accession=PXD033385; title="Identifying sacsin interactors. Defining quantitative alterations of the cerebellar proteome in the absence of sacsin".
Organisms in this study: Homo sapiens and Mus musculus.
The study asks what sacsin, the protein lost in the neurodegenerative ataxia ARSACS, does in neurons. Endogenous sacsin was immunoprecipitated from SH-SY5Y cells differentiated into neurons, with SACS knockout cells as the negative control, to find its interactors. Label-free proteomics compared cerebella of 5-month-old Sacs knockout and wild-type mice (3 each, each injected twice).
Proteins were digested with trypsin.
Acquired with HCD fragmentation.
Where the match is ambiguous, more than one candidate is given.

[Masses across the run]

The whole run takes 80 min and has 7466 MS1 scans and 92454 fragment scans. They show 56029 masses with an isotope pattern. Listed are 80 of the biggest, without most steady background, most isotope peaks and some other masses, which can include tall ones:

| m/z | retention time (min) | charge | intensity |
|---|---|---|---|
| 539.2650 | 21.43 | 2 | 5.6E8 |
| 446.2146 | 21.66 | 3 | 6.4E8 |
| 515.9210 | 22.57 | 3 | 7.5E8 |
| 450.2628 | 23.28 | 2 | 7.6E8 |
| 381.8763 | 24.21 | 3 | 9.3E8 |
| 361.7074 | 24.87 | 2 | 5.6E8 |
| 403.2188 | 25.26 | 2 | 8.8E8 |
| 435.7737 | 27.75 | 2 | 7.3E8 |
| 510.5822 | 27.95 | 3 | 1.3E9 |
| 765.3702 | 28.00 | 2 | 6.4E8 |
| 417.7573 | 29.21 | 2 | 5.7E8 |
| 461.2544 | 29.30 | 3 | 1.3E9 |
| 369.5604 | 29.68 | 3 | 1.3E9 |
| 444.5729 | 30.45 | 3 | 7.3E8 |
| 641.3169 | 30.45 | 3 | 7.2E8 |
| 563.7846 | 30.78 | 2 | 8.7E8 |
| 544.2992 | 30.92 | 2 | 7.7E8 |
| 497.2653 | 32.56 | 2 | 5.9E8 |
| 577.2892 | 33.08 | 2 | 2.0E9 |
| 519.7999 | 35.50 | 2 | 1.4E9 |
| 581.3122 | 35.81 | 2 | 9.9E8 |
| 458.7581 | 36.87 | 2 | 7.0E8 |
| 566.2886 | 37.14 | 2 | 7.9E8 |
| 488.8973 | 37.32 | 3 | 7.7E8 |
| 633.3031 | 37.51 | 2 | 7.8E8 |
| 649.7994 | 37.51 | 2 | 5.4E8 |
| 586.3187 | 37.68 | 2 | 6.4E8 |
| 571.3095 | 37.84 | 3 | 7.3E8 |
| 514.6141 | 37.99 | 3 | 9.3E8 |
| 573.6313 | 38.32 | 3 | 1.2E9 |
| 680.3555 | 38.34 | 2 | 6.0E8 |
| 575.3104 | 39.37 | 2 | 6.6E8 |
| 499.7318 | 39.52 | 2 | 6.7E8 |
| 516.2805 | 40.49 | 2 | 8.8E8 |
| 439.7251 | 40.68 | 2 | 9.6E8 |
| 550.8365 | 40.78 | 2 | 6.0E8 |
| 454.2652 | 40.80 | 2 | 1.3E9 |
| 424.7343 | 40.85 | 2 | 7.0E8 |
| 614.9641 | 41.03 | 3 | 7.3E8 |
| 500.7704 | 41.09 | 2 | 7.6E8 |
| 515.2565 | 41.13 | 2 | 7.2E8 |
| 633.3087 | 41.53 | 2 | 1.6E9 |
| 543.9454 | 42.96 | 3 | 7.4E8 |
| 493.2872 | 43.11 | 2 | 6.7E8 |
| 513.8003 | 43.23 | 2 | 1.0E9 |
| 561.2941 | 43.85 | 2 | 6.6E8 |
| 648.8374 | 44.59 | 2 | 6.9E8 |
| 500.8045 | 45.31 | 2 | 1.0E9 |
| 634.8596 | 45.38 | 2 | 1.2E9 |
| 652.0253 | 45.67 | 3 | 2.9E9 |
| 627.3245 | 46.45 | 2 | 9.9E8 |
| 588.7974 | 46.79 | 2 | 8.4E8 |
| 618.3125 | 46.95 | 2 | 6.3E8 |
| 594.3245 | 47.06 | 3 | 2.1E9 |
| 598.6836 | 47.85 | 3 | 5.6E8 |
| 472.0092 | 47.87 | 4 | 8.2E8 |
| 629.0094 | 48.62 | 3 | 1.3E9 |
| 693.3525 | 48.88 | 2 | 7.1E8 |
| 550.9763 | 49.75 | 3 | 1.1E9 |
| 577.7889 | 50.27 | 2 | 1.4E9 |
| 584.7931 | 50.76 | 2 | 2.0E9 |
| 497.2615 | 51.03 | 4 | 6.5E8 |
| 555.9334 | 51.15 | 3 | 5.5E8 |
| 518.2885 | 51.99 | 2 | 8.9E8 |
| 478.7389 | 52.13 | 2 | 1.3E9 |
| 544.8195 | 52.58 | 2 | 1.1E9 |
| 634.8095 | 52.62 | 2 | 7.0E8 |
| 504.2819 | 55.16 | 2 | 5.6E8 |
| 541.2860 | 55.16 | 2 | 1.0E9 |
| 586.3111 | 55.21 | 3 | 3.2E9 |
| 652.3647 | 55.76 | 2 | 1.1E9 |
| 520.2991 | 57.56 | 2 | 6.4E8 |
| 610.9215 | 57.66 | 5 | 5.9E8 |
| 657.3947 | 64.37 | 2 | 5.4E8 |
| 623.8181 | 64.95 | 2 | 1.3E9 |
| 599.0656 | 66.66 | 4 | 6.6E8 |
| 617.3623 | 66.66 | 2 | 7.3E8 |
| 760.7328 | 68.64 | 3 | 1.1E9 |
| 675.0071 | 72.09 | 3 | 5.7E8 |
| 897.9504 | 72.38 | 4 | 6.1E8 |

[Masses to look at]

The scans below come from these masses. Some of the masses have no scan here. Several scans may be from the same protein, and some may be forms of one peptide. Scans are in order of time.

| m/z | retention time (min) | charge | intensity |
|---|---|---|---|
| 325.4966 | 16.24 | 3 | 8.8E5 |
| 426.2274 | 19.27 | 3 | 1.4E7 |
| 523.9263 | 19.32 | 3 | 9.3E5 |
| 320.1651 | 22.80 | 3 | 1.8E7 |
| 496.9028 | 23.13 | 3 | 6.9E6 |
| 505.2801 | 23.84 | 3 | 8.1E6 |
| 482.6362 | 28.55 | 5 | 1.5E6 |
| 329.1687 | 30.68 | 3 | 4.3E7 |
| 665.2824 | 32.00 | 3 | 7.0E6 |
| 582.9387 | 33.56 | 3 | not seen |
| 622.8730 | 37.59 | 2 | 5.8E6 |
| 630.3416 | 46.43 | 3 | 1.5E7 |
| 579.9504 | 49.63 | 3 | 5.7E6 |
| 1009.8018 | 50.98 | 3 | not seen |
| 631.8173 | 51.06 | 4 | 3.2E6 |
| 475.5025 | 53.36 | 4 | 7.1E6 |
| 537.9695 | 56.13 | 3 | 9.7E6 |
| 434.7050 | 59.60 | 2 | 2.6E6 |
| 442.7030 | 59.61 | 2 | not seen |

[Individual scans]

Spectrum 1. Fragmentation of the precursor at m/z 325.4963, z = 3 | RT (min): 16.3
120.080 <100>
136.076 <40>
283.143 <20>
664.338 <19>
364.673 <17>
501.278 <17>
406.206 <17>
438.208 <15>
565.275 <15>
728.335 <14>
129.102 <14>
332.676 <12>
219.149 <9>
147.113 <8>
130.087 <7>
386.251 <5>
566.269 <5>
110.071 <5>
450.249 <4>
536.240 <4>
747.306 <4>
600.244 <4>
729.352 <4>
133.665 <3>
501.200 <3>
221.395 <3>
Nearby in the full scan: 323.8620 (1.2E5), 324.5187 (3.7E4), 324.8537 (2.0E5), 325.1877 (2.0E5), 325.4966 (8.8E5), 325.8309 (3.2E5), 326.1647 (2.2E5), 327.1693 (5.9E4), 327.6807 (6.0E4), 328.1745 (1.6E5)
Putative IDs:
  VFYDRM[Oxidation]K: very high
Explained peaks:
120.080  F immonium
129.102  y1-H2O
130.087  y1-NH3
136.076  Y immonium
147.113  y1
219.149  a2
283.143  y4++
332.676  y5-CH4SO++
364.673  y5++
386.251  y3-CH4SO
406.206  y6-CH4SO++
438.208  y6++
450.249  y3
501.278  y4-CH4SO
565.275  y4
664.338  y5-CH4SO
728.335  y5

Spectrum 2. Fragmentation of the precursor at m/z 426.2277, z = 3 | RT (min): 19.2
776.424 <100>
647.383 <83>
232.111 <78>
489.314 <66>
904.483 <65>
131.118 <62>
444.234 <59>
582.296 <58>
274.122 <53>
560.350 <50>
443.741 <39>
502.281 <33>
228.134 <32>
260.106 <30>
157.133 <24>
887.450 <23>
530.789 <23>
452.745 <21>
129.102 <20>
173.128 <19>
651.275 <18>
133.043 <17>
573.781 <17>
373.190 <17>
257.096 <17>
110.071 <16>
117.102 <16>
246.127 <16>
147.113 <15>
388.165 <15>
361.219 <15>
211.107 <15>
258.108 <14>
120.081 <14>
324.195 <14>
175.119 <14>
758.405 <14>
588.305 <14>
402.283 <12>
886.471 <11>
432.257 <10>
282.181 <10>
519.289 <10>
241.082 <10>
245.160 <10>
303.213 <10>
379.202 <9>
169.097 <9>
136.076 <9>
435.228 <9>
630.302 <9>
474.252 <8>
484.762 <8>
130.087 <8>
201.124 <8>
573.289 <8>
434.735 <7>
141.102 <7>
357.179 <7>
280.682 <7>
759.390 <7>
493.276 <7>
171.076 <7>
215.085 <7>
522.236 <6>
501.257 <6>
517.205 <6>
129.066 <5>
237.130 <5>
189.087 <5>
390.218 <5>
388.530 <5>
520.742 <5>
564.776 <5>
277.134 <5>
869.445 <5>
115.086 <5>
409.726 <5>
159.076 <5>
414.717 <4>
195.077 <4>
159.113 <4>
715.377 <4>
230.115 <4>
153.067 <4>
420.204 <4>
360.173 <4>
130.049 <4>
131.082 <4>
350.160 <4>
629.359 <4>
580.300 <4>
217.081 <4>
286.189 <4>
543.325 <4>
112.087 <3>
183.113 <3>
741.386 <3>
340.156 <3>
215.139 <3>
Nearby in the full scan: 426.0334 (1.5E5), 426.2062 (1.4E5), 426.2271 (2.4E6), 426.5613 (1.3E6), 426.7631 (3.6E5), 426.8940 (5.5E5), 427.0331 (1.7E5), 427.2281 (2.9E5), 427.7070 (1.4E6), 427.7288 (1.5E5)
Putative IDs:
  LC[Carbamidomethyl]VQESASVRK: very high
Explained peaks:
112.087  R-NH3 immonium
129.102  y1-H2O
130.087  y1-NH3
131.082  internal-SA-CO
133.043  C(cam) immonium
147.113  y1
159.076  internal-SA
189.087  internal-ES-CO
217.081  internal-ES
228.134  internal-VQ
230.115  internal-QE-CO
232.111  internal-C[Carbamidomethyl]V-CO
245.160  y4++
246.127  a2
258.108  internal-QE
260.106  internal-C[Carbamidomethyl]V
274.122  b2
280.682  y5++
286.189  y2-NH3
303.213  y2
324.195  y6++
357.179  internal-VQE
373.190  b3
388.165  internal-C[Carbamidomethyl]VQ
388.530  y10+++
402.283  y3
443.741  y8-H2O++
444.234  y8-NH3++
452.745  y8++
489.314  y4
493.276  y9-H2O++
502.281  y9++
517.205  internal-C[Carbamidomethyl]VQE
543.325  y5-NH3
560.350  y5
573.289  y10-H2O++
573.781  y10-NH3++
582.296  y10++
647.383  y6
776.424  y7
886.471  y8-H2O
887.450  y8-NH3
904.483  y8

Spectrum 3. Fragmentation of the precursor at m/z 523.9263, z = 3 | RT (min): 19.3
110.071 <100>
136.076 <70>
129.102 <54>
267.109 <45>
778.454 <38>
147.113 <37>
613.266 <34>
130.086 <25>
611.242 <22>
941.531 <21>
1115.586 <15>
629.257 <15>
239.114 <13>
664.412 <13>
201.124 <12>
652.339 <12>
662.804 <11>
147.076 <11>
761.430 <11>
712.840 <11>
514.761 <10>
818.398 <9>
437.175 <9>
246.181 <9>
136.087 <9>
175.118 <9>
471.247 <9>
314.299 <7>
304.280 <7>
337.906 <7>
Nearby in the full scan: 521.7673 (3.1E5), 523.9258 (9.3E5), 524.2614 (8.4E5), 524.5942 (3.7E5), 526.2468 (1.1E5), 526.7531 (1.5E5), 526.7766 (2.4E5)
Putative IDs:
  HESTSSYNYRVVK: very high
Explained peaks:
110.071  H immonium
129.102  y1-H2O
130.086  y1-NH3
136.076  Y immonium
147.113  y1
239.114  a2
246.181  y2
267.109  b2
437.175  b4-H2O
611.242  b6-H2O
613.266  b10++
629.257  b6
652.339  y11++
662.804  b11++
664.412  y5
761.430  y6-NH3
778.454  y6
941.531  y7
1115.586  y9

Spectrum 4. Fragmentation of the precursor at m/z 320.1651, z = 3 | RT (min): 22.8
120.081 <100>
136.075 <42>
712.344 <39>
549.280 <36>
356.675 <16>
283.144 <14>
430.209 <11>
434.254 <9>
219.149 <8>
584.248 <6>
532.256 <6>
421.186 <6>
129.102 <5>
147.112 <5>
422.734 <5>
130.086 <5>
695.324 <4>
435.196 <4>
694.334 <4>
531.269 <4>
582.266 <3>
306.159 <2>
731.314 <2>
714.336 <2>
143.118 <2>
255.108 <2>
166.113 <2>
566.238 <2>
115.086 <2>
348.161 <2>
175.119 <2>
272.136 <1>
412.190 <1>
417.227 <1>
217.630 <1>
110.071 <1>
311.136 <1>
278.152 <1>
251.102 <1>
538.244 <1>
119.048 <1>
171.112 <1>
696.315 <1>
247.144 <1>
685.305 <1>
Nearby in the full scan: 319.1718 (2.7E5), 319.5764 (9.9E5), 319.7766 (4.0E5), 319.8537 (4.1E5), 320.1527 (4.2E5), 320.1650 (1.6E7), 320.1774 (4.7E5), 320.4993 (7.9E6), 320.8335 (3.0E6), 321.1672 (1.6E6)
Relative to scan 1, the neutral mass is about 15.99 Da lighter. Recurring here: that scan's y1. Shifted by that mass, divided by the ion's charge: that scan's y3 to 434.254, y4 to 549.280, y5 to 712.344, y5++ to 356.675, y6++ to 430.209.
Putative IDs:
  VFYDRMK: very high
Explained peaks:
120.081  F immonium
129.102  y1-H2O
130.086  y1-NH3
136.075  Y immonium
147.112  y1
217.630  y3++
219.149  a2
247.144  b2
272.136  internal-DR
278.152  y2
283.144  internal-FY-CO
311.136  internal-FY
348.161  y5-NH3++
356.675  y5++
417.227  y3-NH3
430.209  y6++
434.254  y3
435.196  internal-YDR
531.269  y4-H2O
532.256  y4-NH3
549.280  y4
566.238  internal-YDRM
582.266  internal-FYDR
694.334  y5-H2O
712.344  y5

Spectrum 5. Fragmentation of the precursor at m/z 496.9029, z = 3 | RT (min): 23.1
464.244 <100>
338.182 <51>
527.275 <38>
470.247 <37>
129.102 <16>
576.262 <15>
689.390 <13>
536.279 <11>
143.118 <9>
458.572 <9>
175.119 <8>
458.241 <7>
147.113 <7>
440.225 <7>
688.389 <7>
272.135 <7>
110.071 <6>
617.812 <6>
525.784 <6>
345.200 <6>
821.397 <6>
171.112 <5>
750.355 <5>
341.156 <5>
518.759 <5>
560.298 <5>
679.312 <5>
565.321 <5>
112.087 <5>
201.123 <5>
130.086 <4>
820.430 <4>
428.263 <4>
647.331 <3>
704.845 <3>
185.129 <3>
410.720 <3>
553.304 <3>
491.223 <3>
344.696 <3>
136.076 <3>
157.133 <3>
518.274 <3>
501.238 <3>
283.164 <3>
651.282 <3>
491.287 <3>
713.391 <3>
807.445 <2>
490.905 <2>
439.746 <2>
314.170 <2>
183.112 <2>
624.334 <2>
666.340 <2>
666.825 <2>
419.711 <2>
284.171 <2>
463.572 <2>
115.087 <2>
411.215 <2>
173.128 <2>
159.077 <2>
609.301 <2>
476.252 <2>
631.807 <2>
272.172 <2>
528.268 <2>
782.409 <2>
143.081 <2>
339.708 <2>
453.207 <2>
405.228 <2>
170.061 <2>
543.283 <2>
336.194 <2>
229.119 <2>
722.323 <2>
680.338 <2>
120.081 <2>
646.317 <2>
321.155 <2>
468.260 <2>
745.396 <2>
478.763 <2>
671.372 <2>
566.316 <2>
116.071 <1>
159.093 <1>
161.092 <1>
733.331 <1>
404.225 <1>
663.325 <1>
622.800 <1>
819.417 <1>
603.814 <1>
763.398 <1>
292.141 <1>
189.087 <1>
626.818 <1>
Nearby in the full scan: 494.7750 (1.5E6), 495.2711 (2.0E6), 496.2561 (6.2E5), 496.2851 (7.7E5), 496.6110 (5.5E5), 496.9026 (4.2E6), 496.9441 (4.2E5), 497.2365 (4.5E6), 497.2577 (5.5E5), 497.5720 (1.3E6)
Putative IDs:
  RDS[Phospho]VLAASRDYR: very high
Explained peaks:
112.087  R-NH3 immonium
115.087  internal-AA-CO
136.076  Y immonium
143.081  internal-AA
157.133  internal-LA-CO
159.077  internal-AS
175.119  y1
185.129  internal-LA
272.135  b2
321.155  y2-NH3
338.182  y2
341.156  b3-H3PO4
419.711  y7++
440.225  b4-H3PO4
453.207  y3
464.244  parent-H3PO4+++
476.252  y8++
490.905  parent-H2O+++
491.223  parent-NH3+++
525.784  y9++
527.275  b10-H3PO4++
553.304  b5-H3PO4
560.298  y10-H3PO4++
576.262  b10++
609.301  y4
617.812  y11-H3PO4++
624.334  b6-H3PO4
651.282  b5
679.312  y5-NH3
722.323  b6
750.355  y6-NH3
782.409  b8-H3PO4
821.397  y7-NH3

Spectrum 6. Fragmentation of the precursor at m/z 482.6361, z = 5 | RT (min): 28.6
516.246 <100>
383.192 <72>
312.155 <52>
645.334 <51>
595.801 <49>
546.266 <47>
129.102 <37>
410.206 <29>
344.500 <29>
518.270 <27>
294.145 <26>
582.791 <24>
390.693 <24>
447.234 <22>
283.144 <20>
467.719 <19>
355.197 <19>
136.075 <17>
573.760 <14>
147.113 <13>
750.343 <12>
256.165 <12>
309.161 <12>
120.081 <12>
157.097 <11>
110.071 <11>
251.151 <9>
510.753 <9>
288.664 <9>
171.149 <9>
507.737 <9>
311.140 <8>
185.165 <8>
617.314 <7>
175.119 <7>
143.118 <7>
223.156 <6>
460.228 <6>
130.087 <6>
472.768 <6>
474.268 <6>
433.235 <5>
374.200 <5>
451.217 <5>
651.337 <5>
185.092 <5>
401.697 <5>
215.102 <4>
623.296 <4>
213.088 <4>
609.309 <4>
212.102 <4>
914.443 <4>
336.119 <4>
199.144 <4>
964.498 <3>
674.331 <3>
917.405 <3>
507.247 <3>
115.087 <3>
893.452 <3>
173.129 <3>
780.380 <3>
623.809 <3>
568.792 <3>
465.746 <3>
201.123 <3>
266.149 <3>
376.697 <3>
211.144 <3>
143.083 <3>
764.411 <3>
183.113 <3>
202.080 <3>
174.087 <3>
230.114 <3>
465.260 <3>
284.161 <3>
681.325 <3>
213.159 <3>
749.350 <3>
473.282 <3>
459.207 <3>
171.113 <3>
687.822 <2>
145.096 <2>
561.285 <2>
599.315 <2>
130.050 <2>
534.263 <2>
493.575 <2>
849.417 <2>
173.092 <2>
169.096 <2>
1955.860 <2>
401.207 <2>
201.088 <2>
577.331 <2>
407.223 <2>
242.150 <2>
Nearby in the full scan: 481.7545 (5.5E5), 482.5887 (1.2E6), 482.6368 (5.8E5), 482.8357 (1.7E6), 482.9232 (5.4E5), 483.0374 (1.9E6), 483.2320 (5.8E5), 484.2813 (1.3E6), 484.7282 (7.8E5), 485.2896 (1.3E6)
Putative IDs:
  HLATGHYLAAEVDPDQDASRSR: very high
Explained peaks:
110.071  H immonium
115.087  internal-AA-CO
136.075  Y immonium
143.083  internal-AA
145.096  internal-AT-CO
173.092  internal-AT
175.119  y1
185.092  internal-DP-CO
201.088  internal-AE
212.102  internal-ATG-H2O
213.088  internal-DP
215.102  internal-VD
223.156  a2
230.114  internal-ATG
251.151  b2
256.165  internal-LAA
288.664  y5++
309.161  b6++
312.155  internal-VDP
344.500  y9+++
390.693  b7++
401.697  y7-NH3++
410.206  y7++
447.234  b8++
459.207  y8-NH3++
460.228  b13+++
467.719  y8++
507.737  y9-NH3++
516.246  y9++
518.270  b10++
573.760  y10++
582.791  b11++
617.314  b6
623.296  y11++
750.343  y14-NH3++
780.380  b7
917.405  y8-NH3
964.498  b9

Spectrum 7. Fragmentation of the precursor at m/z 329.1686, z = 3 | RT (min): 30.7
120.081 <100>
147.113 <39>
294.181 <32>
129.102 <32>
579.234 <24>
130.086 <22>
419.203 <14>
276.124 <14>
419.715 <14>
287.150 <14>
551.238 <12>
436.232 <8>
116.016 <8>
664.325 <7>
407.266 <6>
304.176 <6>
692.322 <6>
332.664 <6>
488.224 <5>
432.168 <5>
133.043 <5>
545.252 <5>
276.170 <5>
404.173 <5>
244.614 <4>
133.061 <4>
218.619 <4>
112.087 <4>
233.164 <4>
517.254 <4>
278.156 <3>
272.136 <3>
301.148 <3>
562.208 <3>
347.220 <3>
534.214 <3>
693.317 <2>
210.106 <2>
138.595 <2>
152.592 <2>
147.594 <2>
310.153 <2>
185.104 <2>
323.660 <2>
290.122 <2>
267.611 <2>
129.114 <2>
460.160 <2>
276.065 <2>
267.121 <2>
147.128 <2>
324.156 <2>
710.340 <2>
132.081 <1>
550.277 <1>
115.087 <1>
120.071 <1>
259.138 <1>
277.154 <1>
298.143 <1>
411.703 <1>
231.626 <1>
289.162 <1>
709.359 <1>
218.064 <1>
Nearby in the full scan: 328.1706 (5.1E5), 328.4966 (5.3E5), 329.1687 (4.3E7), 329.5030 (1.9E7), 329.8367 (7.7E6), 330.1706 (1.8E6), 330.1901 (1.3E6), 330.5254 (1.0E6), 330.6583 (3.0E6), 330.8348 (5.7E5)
Putative IDs:
  FRDC[Carbamidomethyl]LFK: very high
Explained peaks:
112.087  R-NH3 immonium
120.081  F immonium
129.102  y1-H2O
129.114  R immonium
130.086  y1-NH3
133.043  C(cam) immonium
147.113  y1
147.594  y2++
152.592  b2++
210.106  b3++
272.136  internal-RD
276.065  internal-DC[Carbamidomethyl]
276.170  y2-H2O
277.154  y2-NH3
287.150  b2-NH3
290.122  b4++
294.181  y2
304.176  b2
332.664  y5-H2O++
407.266  y3
419.203  b3
419.715  y6++
432.168  internal-RDC[Carbamidomethyl]
545.252  internal-RDC[Carbamidomethyl]L
551.238  a4
562.208  b4-NH3
579.234  b4
664.325  a5
692.322  b5

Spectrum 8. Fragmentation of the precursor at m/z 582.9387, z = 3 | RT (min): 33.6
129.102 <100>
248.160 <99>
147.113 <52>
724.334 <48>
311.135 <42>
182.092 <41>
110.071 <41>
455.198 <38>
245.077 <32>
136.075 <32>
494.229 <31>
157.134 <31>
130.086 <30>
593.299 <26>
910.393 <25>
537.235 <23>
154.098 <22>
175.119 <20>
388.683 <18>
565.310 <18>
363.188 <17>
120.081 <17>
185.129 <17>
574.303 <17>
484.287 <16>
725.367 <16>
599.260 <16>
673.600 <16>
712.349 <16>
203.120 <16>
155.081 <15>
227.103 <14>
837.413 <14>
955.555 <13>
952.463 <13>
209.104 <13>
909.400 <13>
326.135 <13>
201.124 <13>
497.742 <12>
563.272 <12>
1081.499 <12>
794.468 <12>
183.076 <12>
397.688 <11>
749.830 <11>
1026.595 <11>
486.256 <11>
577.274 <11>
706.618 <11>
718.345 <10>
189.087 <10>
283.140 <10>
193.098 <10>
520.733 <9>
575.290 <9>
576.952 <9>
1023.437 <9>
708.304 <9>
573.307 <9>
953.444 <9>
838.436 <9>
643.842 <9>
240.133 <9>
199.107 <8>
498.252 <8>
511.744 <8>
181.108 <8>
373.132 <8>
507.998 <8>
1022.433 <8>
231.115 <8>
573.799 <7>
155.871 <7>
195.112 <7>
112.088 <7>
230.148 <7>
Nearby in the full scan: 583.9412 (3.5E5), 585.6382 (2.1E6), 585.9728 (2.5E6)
Putative IDs:
  [Gln->pyro-Glu]-QAEPEKEDIMVMDTK: high
Explained peaks:
129.102  y1-H2O
130.086  y1-NH3
147.113  y1
155.081  a2
183.076  b2
230.148  y2-H2O
248.160  y2
363.188  y3
486.256  internal-KEDI
494.229  y4
575.290  y5-H2O
593.299  y5
712.349  internal-PEKEDI
718.345  y12++
724.334  y6
837.413  y7
910.393  b8
952.463  y8
1081.499  y9

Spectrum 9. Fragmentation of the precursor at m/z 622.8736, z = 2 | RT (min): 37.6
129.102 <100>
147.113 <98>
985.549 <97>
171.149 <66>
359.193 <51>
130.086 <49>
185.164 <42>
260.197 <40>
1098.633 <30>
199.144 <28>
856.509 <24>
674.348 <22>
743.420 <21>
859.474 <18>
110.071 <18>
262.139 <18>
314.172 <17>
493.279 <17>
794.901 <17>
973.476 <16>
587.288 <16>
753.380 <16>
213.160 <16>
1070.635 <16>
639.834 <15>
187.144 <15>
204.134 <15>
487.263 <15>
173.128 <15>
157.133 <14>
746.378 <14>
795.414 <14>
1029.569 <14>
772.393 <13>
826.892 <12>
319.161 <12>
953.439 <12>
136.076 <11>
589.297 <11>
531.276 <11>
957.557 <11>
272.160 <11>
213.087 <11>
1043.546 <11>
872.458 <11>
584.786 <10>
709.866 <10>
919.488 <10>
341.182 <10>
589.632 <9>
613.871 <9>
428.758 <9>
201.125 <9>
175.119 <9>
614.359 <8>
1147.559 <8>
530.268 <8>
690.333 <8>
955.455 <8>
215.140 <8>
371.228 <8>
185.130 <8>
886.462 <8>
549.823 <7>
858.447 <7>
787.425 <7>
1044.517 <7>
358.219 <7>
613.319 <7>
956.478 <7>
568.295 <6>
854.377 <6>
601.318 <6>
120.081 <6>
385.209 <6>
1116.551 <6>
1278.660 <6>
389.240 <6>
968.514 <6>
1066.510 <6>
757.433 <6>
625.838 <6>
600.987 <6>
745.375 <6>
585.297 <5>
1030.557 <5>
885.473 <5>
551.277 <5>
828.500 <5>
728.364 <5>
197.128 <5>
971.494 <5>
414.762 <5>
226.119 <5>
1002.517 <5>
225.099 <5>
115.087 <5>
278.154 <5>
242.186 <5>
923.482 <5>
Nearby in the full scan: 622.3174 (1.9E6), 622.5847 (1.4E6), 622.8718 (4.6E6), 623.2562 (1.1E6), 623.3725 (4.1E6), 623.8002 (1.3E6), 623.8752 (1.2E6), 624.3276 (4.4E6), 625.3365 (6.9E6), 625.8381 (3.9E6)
Putative IDs:
  KRMDLVLELK: very high
Explained peaks:
129.102  y1-H2O
130.086  y1-NH3
147.113  y1
242.186  y2-H2O
260.197  y2
314.172  b5-NH3++
371.228  y3-H2O
389.240  y3
428.758  b7++
493.279  b8++
531.276  b4
549.823  b9++
613.871  parent-H2O++
614.359  parent-NH3++
743.420  b6
856.509  b7
957.557  a8
968.514  b8-NH3
985.549  b8
1070.635  a9
1098.633  b9

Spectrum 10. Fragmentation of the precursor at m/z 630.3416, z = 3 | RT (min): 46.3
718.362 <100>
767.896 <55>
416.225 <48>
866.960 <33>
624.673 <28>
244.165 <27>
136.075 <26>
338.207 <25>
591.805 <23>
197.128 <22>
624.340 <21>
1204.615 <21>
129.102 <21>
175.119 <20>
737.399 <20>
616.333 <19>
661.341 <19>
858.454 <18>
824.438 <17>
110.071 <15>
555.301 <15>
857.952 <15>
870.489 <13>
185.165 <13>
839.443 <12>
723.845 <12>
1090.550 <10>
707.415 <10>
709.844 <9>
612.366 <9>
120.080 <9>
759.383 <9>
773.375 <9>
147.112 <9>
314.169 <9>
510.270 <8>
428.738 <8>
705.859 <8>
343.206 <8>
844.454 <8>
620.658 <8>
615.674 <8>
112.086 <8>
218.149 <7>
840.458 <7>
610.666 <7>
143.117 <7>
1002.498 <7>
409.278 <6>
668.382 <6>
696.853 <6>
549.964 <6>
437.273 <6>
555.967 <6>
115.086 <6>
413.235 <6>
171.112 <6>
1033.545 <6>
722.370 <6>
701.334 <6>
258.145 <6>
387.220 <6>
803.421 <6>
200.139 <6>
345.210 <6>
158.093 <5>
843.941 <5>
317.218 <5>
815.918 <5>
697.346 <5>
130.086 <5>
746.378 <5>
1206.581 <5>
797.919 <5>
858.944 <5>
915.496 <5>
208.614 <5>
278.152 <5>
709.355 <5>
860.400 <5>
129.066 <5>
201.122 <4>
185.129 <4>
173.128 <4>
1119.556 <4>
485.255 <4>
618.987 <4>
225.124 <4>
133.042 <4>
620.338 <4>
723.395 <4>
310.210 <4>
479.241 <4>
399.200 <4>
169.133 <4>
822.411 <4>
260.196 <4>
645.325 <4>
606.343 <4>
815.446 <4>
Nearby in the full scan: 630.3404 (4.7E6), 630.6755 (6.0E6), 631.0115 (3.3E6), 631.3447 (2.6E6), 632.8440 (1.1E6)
Putative IDs:
  [Gln->pyro-Glu]-QILVNRYYGNIRPSGR: very high
Explained peaks:
112.086  R-NH3 immonium
136.075  Y immonium
158.093  y1-NH3
175.119  y1
197.128  a2
208.614  y4++
225.124  b2
278.152  y5-NH3++
310.210  a3
338.207  b3
343.206  y6++
345.210  b6-H2O++
399.200  y4-NH3
409.278  a4
416.225  y4
428.738  y8++
437.273  b4
510.270  y9++
555.301  y5-NH3
591.805  y10++
624.340  parent-H2O+++
624.673  parent-NH3+++
661.341  y11-NH3++
668.382  y6-NH3
707.415  b6
718.362  y12-NH3++
737.399  b12++
767.896  y13-NH3++
824.438  y14-NH3++
839.443  y8-NH3
857.952  b15++
858.454  b15++ isotope
870.489  b7
1002.498  y9-NH3
1033.545  b8
1090.550  b9
1204.615  b10

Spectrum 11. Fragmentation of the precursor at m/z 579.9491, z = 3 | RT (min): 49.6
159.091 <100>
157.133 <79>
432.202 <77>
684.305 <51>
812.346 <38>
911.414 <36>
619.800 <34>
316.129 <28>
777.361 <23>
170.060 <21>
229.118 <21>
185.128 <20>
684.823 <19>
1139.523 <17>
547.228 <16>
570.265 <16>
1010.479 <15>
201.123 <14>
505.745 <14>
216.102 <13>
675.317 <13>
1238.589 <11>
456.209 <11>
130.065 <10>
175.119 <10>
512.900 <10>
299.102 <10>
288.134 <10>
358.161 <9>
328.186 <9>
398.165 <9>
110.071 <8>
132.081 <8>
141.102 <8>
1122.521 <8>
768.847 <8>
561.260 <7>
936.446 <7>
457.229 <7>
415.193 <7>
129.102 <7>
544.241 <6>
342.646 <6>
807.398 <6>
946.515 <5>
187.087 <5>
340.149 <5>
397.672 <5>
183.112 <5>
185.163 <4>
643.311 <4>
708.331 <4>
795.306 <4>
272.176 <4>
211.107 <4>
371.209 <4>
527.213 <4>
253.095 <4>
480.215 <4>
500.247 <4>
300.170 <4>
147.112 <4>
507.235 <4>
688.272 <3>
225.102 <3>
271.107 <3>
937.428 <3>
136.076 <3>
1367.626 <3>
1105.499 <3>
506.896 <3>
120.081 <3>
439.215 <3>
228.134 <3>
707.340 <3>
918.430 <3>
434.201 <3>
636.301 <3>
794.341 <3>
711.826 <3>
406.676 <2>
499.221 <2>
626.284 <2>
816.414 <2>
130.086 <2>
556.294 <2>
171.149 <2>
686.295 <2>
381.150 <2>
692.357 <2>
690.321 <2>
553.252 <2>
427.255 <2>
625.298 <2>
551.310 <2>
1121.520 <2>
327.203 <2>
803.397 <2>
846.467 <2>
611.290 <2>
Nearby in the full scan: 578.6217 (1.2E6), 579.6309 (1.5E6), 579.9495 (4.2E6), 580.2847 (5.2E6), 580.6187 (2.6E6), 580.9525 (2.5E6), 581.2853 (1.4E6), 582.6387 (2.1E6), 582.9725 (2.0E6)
Putative IDs:
  ALWEVEVVQHDPC[Carbamidomethyl]R: very high
Explained peaks:
110.071  H immonium
157.133  a2
159.091  W immonium
175.119  y1
185.128  b2
201.123  internal-EV-CO
211.107  internal-EV-H2O
228.134  internal-VQ
229.118  internal-EV
253.095  internal-HD
272.176  internal-LW-CO
288.134  internal-WE-CO
300.170  internal-LW
316.129  internal-WE
327.203  internal-VVQ
328.186  internal-VEV
340.149  internal-EVE-H2O
342.646  y5++
358.161  internal-EVE
371.209  b3
381.150  internal-QHD
397.672  y6-H2O++
398.165  y6-NH3++
406.676  y6++
427.255  internal-VEVV
432.202  y3
456.209  y7++
457.229  internal-EVEV
500.247  b4
505.745  y8++
544.241  internal-WEVE
547.228  y4
561.260  y9-H2O++
570.265  y9++
611.290  y10-NH3++
619.800  y10++
675.317  y11-H2O++
768.847  y12-NH3++
777.361  y12++
794.341  y6-H2O
812.346  y6
911.414  y7
1010.479  y8
1121.520  y9-H2O
1139.523  y9
1238.589  y10
1367.626  y11
Probably co-isolated: DRWDDLTEAGVSDMK, charge 3, m/z 579.93; its peaks: y1 147.112, y4 480.215, y6 636.301, b5 688.272, y7 707.340, y9 937.428

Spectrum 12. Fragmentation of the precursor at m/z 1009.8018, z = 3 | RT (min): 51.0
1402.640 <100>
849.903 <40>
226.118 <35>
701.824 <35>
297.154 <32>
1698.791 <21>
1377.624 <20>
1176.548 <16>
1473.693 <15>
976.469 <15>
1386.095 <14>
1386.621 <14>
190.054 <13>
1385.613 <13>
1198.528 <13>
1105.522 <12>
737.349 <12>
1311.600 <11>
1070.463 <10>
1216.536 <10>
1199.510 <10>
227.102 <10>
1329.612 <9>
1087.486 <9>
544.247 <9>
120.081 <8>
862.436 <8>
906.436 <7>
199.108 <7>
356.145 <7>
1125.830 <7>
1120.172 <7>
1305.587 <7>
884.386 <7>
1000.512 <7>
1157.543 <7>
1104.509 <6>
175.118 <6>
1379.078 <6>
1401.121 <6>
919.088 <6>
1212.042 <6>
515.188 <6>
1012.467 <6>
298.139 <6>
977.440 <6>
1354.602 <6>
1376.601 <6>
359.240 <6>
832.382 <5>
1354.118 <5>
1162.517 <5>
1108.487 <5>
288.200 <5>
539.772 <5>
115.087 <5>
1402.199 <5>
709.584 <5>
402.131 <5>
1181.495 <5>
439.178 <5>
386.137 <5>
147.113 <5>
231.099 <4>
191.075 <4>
Putative IDs:
  QISIDESENAELPQAPEAENSTEGEALR: high
Explained peaks:
175.118  y1
199.108  internal-PE-CO
226.118  internal-PQ
227.102  internal-PE
231.099  internal-TE
288.200  y2
297.154  internal-PQA
298.139  internal-APE
359.240  y3
544.247  y10-H2O++
701.824  y13++
737.349  y14++
849.903  y16++
862.436  y8
884.386  b8-H2O
906.436  y17++
976.469  y9
1070.463  b10-NH3
1087.486  b10
1105.522  y10
1162.517  y22-H2O++
1176.548  y11
1198.528  b11-H2O
1199.510  b11-NH3
1216.536  b11
1305.587  y12
1311.600  b12-H2O
1329.612  b12
1385.613  y13-NH3
1386.621  y13-NH3 isotope
1402.640  y13
1473.693  y14
1698.791  y16

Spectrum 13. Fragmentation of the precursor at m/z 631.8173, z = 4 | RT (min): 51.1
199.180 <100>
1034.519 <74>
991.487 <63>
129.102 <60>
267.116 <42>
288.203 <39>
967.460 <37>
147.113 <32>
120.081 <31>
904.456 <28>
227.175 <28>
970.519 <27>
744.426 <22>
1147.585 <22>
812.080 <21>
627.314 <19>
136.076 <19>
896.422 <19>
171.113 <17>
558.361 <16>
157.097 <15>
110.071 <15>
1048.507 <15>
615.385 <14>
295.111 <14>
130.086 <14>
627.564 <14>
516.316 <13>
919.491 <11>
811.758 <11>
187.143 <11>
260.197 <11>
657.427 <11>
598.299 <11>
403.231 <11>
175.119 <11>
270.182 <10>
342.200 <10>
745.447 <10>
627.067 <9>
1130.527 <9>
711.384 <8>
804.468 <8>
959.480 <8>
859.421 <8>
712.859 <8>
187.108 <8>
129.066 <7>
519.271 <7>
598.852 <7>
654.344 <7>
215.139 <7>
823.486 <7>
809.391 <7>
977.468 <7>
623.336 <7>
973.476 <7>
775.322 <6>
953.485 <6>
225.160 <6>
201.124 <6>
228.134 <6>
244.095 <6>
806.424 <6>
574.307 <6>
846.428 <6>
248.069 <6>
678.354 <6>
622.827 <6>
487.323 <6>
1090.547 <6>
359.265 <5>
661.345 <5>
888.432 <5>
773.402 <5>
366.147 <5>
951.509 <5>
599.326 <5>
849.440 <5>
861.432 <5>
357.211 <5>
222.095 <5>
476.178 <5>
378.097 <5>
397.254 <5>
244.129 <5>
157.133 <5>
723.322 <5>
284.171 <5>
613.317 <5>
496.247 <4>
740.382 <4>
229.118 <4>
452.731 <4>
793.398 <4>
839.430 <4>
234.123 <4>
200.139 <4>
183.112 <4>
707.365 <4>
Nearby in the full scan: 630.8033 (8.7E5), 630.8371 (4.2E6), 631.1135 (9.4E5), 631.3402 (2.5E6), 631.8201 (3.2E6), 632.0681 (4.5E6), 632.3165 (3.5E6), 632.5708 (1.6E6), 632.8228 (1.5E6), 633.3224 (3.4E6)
Putative IDs:
  LAHEFLQNFCAGNQQNQALLHK: high
Explained peaks:
110.071  H immonium
120.081  F immonium
129.102  y1-H2O
130.086  y1-NH3
147.113  y1
157.133  a2
284.171  y2
397.254  y3
598.299  b5
627.314  parent-H2O++++
627.564  parent-NH3++++
661.345  y12++
711.384  b6
712.859  y13++
723.322  b13++
793.398  b21+++
823.486  y7
839.430  b7
953.485  b8

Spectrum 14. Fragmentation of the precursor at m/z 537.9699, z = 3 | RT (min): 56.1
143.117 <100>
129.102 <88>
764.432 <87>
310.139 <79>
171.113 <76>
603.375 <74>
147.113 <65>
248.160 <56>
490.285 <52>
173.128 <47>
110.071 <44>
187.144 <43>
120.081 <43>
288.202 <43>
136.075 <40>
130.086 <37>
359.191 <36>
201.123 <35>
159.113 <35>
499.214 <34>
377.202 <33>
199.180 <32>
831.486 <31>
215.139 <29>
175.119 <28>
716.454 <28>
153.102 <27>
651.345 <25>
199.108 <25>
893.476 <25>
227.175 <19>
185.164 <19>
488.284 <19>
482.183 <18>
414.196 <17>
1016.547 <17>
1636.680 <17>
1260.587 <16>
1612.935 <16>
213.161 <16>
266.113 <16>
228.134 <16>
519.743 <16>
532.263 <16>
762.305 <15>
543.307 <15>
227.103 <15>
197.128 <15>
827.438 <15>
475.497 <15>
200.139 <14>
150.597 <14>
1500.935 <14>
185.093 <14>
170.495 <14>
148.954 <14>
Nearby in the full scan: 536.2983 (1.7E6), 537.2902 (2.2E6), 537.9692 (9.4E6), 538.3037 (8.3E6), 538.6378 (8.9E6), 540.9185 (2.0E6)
Putative IDs:
  AVLNPTNADILIETK: very high
Explained peaks:
129.102  y1-H2O
130.086  y1-NH3
143.117  a2
147.113  y1
153.102  b2-H2O
171.113  b2
248.160  y2
359.191  y3-H2O
377.202  y3
414.196  internal-NADI
490.285  y4
499.214  internal-PTNAD
603.375  y5
716.454  y6
831.486  y7
1016.547  y9

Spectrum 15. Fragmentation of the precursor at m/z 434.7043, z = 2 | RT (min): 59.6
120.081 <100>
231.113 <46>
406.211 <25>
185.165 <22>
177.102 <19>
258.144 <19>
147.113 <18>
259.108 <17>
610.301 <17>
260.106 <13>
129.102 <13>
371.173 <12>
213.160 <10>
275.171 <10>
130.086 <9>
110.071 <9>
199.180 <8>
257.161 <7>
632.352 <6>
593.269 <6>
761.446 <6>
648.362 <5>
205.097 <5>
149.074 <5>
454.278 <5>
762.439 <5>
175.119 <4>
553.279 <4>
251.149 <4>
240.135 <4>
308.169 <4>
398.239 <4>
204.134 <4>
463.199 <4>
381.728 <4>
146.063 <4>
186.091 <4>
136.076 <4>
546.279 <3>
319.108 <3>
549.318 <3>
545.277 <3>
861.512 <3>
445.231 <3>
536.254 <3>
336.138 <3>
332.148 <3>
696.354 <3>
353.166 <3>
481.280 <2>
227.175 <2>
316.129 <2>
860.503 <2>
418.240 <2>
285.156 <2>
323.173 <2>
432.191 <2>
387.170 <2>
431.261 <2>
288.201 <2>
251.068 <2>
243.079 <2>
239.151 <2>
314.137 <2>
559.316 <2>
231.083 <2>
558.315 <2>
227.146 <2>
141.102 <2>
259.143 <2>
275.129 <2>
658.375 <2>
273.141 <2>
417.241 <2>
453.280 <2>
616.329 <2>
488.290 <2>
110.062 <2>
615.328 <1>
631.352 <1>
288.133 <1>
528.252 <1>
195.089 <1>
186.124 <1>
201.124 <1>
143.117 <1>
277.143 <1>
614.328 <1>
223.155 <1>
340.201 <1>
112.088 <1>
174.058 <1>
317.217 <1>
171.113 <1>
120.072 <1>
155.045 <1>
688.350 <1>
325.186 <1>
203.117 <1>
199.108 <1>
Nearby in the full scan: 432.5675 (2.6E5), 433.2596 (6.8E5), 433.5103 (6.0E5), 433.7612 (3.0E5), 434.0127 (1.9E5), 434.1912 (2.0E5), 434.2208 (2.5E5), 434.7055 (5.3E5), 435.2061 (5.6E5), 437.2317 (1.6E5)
Putative IDs:
  [Gln->pyro-Glu]-QFGFMQK: very high
Explained peaks:
120.081  F immonium
129.102  y1-H2O
130.086  y1-NH3
147.113  y1
177.102  internal-FG-CO
205.097  internal-FG
231.113  a2
257.161  y2-H2O
258.144  y2-NH3
259.108  b2
260.106  internal-MQ
275.171  y2
277.143  y4++
288.133  a3
316.129  b3
336.138  internal-GFM
406.211  y3
463.199  b4
536.254  y4-NH3
553.279  y4
593.269  y5-NH3
610.301  y5
Probably co-isolated: LLGNM[Oxidation]IVIVLGHHLGK, charge 4, m/z 433.26; its peaks: y2 204.134, b2 227.175, y3 317.217, b4 398.239, y4 454.278, b5 545.277, y6 648.362, y7 761.446

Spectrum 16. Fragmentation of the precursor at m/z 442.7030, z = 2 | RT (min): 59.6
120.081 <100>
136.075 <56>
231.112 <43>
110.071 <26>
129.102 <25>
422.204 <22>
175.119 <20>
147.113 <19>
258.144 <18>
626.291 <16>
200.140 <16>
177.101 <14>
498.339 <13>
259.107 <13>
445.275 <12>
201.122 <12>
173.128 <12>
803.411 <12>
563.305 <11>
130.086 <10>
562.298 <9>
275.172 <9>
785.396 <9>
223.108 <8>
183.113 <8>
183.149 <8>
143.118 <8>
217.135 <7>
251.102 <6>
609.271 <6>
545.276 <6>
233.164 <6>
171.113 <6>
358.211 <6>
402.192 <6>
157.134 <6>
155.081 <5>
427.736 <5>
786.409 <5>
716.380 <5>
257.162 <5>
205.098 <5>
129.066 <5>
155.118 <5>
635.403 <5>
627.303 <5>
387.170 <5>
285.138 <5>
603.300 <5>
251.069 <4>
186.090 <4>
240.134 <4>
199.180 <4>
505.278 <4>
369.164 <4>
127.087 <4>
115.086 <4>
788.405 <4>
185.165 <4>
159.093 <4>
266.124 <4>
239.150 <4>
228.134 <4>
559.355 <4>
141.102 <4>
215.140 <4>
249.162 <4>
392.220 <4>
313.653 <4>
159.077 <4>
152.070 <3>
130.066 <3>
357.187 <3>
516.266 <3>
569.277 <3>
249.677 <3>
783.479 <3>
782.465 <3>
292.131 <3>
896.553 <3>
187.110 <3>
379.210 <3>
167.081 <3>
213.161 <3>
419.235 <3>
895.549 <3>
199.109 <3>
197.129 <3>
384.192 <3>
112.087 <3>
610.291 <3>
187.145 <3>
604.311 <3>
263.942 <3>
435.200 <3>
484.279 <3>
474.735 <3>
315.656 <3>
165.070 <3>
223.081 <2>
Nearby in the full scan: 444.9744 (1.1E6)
Against scan 15, this peptide measures about 16.00 Da heavier. Recurring here: that scan's b2, y1 and y2. Moved by the same mass, divided by the ion's charge: that scan's y3 to 422.204, y4 to 569.277, y4++ to 285.138, y5 to 626.291.
Putative IDs:
  [Gln->pyro-Glu]-QFGFM[Oxidation]QK: very high
Explained peaks:
120.081  F immonium
129.102  y1-H2O
130.086  y1-NH3
147.113  y1
231.112  a2
257.162  y2-H2O
258.144  y2-NH3
259.107  b2
275.172  y2
285.138  y4++
313.653  y5++
358.211  y3-CH4SO
422.204  y3
505.278  y4-CH4SO
562.298  y5-CH4SO
569.277  y4
609.271  y5-NH3
626.291  y5

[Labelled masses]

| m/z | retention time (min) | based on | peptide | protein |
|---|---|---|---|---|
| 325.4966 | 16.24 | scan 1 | VFYDRM[Oxidation]K | Itpr1 |
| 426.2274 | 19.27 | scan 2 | LC[Carbamidomethyl]VQESASVRK | Itpr1 |
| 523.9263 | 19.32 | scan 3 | HESTSSYNYRVVK | Itpr1 |
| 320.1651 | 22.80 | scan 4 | VFYDRMK | Itpr1 |
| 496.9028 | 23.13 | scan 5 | RDS[Phospho]VLAASRDYR | Itpr1 |
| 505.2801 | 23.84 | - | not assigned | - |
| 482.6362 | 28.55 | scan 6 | HLATGHYLAAEVDPDQDASRSR | a variant or close relative of Itpr1 |
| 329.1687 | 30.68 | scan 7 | FRDC[Carbamidomethyl]LFK | Itpr1 (or a close relative) |
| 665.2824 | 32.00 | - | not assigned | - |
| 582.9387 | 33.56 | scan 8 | [Gln->pyro-Glu]-QAEPEKEDIMVMDTK | Itpr1 |
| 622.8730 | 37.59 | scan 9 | KRMDLVLELK | Itpr1 |
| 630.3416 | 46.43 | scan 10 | [Gln->pyro-Glu]-QILVNRYYGNIRPSGR | Itpr1 |
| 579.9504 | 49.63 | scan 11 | ALWEVEVVQHDPC[Carbamidomethyl]R | Itpr1 |
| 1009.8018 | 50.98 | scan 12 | QISIDESENAELPQAPEAENSTEGEALR | a variant or close relative of Itpr1 |
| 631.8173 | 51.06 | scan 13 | LAHEFLQNFCAGNQQNQALLHK | Itpr1 |
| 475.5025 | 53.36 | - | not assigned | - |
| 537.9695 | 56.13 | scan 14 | AVLNPTNADILIETK | Itpr1 |
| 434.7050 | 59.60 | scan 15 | [Gln->pyro-Glu]-QFGFMQK | Itpr1 |
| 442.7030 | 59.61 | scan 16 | [Gln->pyro-Glu]-QFGFM[Oxidation]QK | Itpr1 |

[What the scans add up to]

- Scans 1, 2, 3, 4, 5, 6, 7, 8, 9, 10, 11, 12, 13, 14, 15 and 16: 14 peptides of Inositol 1,4,5-trisphosphate-gated calcium channel ITPR1 (Itpr1, P11881) or of its close relatives.